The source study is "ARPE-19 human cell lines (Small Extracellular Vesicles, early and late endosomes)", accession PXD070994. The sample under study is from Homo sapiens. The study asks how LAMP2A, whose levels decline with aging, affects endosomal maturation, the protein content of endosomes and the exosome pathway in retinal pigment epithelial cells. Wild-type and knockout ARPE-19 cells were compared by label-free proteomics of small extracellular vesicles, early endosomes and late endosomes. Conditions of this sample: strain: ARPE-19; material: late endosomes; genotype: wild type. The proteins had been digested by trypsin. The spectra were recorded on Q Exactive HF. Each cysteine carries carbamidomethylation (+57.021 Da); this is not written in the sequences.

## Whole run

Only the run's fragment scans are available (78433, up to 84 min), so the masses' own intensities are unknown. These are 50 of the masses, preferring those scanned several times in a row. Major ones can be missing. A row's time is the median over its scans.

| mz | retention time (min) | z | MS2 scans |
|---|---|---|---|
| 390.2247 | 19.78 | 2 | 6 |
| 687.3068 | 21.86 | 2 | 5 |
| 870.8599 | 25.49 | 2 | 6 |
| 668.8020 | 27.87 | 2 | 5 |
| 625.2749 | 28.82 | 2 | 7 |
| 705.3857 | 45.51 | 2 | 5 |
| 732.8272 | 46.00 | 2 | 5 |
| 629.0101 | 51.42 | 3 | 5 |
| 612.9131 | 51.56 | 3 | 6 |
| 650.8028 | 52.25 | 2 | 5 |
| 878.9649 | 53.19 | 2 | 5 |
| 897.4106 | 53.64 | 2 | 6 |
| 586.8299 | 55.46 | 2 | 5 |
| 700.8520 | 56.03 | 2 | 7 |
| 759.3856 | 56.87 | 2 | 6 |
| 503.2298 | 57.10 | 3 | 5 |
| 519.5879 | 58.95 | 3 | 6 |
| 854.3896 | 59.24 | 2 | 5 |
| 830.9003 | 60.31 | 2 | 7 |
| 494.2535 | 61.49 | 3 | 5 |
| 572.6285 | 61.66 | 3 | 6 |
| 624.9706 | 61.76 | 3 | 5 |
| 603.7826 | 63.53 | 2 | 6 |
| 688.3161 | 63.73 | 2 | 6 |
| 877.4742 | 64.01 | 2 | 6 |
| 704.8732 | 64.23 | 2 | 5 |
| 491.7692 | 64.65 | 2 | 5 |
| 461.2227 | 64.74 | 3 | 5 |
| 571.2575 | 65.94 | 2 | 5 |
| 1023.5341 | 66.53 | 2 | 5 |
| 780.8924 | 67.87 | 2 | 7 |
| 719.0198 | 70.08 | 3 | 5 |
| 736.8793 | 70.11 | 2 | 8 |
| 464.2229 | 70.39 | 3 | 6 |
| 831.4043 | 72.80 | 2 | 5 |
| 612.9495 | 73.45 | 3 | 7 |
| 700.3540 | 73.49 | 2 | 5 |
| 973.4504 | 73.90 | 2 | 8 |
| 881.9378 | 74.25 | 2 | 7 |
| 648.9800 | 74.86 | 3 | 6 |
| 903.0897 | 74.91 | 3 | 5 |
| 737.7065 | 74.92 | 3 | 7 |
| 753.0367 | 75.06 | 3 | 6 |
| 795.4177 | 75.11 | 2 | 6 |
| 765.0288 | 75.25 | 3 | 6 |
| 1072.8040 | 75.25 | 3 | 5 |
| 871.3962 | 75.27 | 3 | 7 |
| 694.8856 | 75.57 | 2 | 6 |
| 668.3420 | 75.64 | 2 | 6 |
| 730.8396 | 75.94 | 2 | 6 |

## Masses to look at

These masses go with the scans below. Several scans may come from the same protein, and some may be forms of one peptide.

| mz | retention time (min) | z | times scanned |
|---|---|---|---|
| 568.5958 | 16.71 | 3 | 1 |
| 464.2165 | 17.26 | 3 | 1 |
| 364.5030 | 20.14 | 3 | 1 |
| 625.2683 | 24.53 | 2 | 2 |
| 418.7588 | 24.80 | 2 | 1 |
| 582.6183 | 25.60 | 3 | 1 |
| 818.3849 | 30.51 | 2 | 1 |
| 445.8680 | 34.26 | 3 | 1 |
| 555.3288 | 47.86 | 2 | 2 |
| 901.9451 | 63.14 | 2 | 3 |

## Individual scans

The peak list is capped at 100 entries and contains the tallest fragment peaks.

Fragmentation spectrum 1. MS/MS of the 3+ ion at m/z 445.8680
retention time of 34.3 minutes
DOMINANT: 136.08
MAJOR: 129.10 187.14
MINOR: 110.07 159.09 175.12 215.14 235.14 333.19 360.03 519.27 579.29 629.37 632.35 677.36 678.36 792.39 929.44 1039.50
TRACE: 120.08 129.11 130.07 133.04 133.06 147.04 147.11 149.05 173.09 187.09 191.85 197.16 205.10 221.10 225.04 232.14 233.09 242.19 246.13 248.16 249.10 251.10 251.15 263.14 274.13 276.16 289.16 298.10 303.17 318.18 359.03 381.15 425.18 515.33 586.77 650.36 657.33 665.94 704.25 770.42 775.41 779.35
Annotation:
ion	m/z
y1+	175.12
y2+	232.14
y3+	333.19
y4+	519.27
y5+	632.35
y6+	792.39
y7+	929.44
y9++	586.77
b5+	704.25
a2+	251.10
internal-HC	298.10
internal-DQH	381.15
immonium H	110.07
immonium R	129.11
immonium C(cam)	133.04
immonium Y	136.08
immonium W	159.09
What it could be:
1. YDQHCLWTGR (0.99)

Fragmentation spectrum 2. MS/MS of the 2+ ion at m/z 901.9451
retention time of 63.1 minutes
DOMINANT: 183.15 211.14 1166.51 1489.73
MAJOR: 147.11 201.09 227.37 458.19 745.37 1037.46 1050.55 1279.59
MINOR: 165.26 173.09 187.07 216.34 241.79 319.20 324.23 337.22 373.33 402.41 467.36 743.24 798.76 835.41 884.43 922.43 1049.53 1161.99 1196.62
Annotation:
ion	m/z
y1+	147.11
y7+	835.41
y8+	922.43
y9+	1037.46
y10+	1166.51
y11+	1279.59
y13+	1489.73
y13++	745.37
b2+	201.09
a2+	173.09
internal-LP-CO	183.15
internal-LP	211.14
internal-LPL	324.23
What it could be:
1. EALPLIEDSSNCDIVK (0.99)

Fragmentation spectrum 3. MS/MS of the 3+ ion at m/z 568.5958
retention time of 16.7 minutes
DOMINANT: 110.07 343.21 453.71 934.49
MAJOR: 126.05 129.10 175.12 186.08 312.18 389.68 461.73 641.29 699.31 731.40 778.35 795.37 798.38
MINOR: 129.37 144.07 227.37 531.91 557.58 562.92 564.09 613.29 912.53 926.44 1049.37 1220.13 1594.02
Annotation:
ion	m/z
y1+	175.12
y2+	312.18
y5+	699.31
y6+	798.38
y7+	926.44
b5+	641.29
b6+	778.35
b6++	389.68
b7++	453.71
precursor-NH3+++	562.92
immonium H	110.07
What it could be:
1. REPEEHQVEEEHR (0.99)

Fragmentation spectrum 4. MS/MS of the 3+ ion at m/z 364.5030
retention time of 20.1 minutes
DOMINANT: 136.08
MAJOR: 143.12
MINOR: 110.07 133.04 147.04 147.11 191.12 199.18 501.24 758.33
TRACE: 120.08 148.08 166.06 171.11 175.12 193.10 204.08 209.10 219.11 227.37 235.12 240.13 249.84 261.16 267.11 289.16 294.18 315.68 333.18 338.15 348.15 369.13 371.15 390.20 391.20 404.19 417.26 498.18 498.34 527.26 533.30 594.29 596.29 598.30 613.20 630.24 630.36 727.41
Annotation:
ion	m/z
y1+	147.11
y2+	261.16
y3+	390.20
y4+	527.26
y5+	598.30
y6+	758.33
y6-NH3++	371.15
a2+	193.10
internal-GI-CO	143.12
internal-GI	171.11
internal-AH	209.10
internal-HE	267.11
internal-CAH	369.13
internal-CAHE	498.18
immonium H	110.07
immonium C(cam)	133.04
immonium Y	136.08
What it could be:
1. YGICAHENK (0.99)

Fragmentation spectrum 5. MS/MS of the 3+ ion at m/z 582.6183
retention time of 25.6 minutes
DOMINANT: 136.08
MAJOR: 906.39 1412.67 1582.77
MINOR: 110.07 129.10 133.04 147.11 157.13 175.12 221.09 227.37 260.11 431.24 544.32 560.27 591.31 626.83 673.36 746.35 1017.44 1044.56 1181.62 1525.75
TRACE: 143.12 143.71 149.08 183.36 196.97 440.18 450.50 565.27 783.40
Compared with scan 4, this peptide measures about 654.35 Da heavier. Moved by the same mass: that scan's y3+ to 1044.56 (y9+ here), y4+ to 1181.62 (y10+ here), y6+ to 1412.67 (y12+ here).
Annotation:
ion	m/z
y1+	175.12
y4+	431.24
y5+	544.32
y6+	673.36
y9+	1044.56
y10+	1181.62
y10++	591.31
y11++	626.83
y12+	1412.67
y13+	1525.75
y14+	1582.77
b2+	221.09
immonium H	110.07
immonium C(cam)	133.04
immonium Y	136.08
What it could be:
1. YGICAHENKELANAR (0.99)

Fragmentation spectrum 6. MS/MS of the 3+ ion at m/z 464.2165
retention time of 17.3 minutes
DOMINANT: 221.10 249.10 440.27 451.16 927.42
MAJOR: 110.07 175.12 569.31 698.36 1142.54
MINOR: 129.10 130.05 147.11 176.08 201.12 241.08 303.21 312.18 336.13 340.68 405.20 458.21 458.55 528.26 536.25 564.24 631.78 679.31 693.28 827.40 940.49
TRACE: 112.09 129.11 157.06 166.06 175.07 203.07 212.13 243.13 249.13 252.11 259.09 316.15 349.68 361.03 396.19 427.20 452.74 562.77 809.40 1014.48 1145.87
Annotation:
ion	m/z
y1+	147.11
y2+	303.21
y3+	440.27
y4+	569.31
y5+	698.36
y5++	349.68
y6+	827.40
y7+	940.49
y8++	528.26
y9+	1142.54
y10+++	427.20
b2+	249.10
b3+	336.13
b4+	451.16
b5+	564.24
b6+	693.28
y1-H2O+	129.10
y3-NH3++	212.13
y5-H2O++	340.68
y6-H2O++	405.20
y9-H2O++	562.77
a2+	221.10
a5+	536.25
precursor-H2O+++	458.21
precursor-NH3+++	458.55
internal-SD-CO	175.07
internal-SD	203.07
internal-EE-H2O	241.08
internal-LE	243.13
internal-EE	259.09
internal-SDL	316.15
immonium H	110.07
immonium R-NH3	112.09
immonium R	129.11
What it could be:
1. (-17.03)-QHSDLEEEHRK (0.99)

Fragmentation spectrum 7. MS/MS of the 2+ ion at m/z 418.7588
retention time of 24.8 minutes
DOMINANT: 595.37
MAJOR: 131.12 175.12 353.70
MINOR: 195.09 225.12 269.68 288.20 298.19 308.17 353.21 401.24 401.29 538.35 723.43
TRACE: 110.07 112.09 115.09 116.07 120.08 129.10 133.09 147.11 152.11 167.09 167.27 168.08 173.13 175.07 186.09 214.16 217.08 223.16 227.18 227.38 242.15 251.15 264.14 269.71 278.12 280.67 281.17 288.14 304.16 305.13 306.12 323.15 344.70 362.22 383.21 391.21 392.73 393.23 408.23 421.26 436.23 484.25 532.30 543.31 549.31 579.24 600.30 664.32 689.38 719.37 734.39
Annotation:
ion	m/z
y1+	175.12
y2+	288.20
y3+	401.29
y4+	538.35
y4++	269.68
y5+	595.37
y5++	298.19
y6+	723.43
y6++	362.22
b2+	242.15
b4+	436.23
b5+	549.31
y6-NH3++	353.70
b2-NH3+	225.12
a2+	214.16
a4+	408.23
internal-GH-CO	167.09
internal-QG	186.09
internal-GH	195.09
internal-HL-CO	223.16
internal-LL	227.18
internal-HL	251.15
internal-GHL	308.17
internal-QGH	323.15
internal-GHLL	421.26
immonium H	110.07
immonium R-NH3	112.09
What it could be:
1. LQGHLLR (0.99)

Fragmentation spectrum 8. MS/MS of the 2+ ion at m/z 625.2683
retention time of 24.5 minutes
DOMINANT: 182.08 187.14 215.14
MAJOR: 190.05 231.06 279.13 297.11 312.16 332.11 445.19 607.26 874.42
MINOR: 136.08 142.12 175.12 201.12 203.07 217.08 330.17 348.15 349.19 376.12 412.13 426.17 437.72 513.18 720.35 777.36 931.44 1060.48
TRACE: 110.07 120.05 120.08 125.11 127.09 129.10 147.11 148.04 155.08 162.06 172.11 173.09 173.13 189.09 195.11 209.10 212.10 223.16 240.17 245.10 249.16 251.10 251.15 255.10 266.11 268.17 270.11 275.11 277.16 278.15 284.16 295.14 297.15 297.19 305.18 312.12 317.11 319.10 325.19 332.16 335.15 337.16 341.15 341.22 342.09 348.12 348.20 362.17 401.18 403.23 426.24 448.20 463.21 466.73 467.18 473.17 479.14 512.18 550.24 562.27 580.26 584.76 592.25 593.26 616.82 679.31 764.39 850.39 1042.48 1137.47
Annotation:
ion	m/z
y1+	175.12
y2+	335.15
y3+	463.21
y4+	550.24
y5+	607.26
y6+	720.35
y7+	777.36
y8+	874.42
y8++	437.72
y9+	931.44
y10+	1060.48
b1+	190.05
b2+	319.10
b3+	376.12
b4+	473.17
y10-H2O+	1042.48
b2-CH4SO+	255.10
b5-H2O+	512.18
a1+	162.06
internal-GPG	212.10
internal-PGL	268.17
internal-GPGL	325.19
internal-EGPG	341.15
What it could be:
1. (+42.01)-M(+15.99)EGPGLGSQCR (0.99)

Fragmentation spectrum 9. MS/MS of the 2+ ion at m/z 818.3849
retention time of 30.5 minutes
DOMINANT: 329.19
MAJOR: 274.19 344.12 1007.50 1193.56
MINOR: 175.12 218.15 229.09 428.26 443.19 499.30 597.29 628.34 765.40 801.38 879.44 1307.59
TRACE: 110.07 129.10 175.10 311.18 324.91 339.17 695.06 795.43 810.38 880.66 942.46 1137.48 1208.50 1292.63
Annotation:
ion	m/z
y1+	175.12
y3+	329.19
y4+	428.26
y5+	499.30
y6+	628.34
y7+	765.40
y8+	879.44
y9+	1007.50
y10+	1193.56
y10++	597.29
y11+	1292.63
b2+	229.09
b3+	344.12
b4+	443.19
b9+	1137.48
b10+	1208.50
b11+	1307.59
immonium H	110.07
What it could be:
1. NNDVWQNHEAVPGR (0.99)

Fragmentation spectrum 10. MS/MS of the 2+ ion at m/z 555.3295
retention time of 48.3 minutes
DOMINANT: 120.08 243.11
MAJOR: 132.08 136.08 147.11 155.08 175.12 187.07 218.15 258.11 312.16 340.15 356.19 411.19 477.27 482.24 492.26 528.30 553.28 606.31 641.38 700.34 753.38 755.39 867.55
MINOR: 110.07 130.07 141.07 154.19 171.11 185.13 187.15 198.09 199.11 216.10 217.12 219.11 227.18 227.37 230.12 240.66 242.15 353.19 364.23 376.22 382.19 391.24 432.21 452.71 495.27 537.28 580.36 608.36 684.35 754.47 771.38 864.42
Annotation:
ion	m/z
y1+	147.11
y3+	391.24
y4+	528.30
y5+	641.38
y6+	754.47
y7+	867.55
b2+	243.11
b3+	356.19
immonium H	110.07
What it could be:
1. NQLIIHMLK (0.99)

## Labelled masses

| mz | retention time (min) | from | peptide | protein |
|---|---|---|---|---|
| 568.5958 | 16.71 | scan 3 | REPEEHQVEEEHR | GOLIM4 |
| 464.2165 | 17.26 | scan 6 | (-17.03)-QHSDLEEEHRK | GOLIM4 |
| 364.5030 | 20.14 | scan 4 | YGICAHENK | ZDHHC13 |
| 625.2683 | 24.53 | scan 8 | (+42.01)-M(+15.99)EGPGLGSQCR | ZDHHC13 |
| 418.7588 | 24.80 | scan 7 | LQGHLLR | GOLIM4 |
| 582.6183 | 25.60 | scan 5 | YGICAHENKELANAR | ZDHHC13 |
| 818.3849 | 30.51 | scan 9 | NNDVWQNHEAVPGR | GOLIM4 |
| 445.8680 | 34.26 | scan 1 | YDQHCLWTGR | ZDHHC13 |
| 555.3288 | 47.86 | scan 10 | NQLIIHMLK | ZDHHC13 |
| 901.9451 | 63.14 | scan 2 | EALPLIEDSSNCDIVK | ZDHHC13 |

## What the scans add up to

- Scans 1, 2, 4, 5, 8 and 10: 6 peptides of Palmitoyltransferase ZDHHC13 (ZDHHC13, Q8IUH4). These scans cover residues 1-11, 25-55, 262-270 and 452-461 of its 622 residues.
- Scans 3, 6, 7 and 9: 4 peptides of Golgi integral membrane protein 4 (GOLIM4, O00461). These scans cover residues 131-141, 285-298, 328-340 and 439-445 of its 696 residues.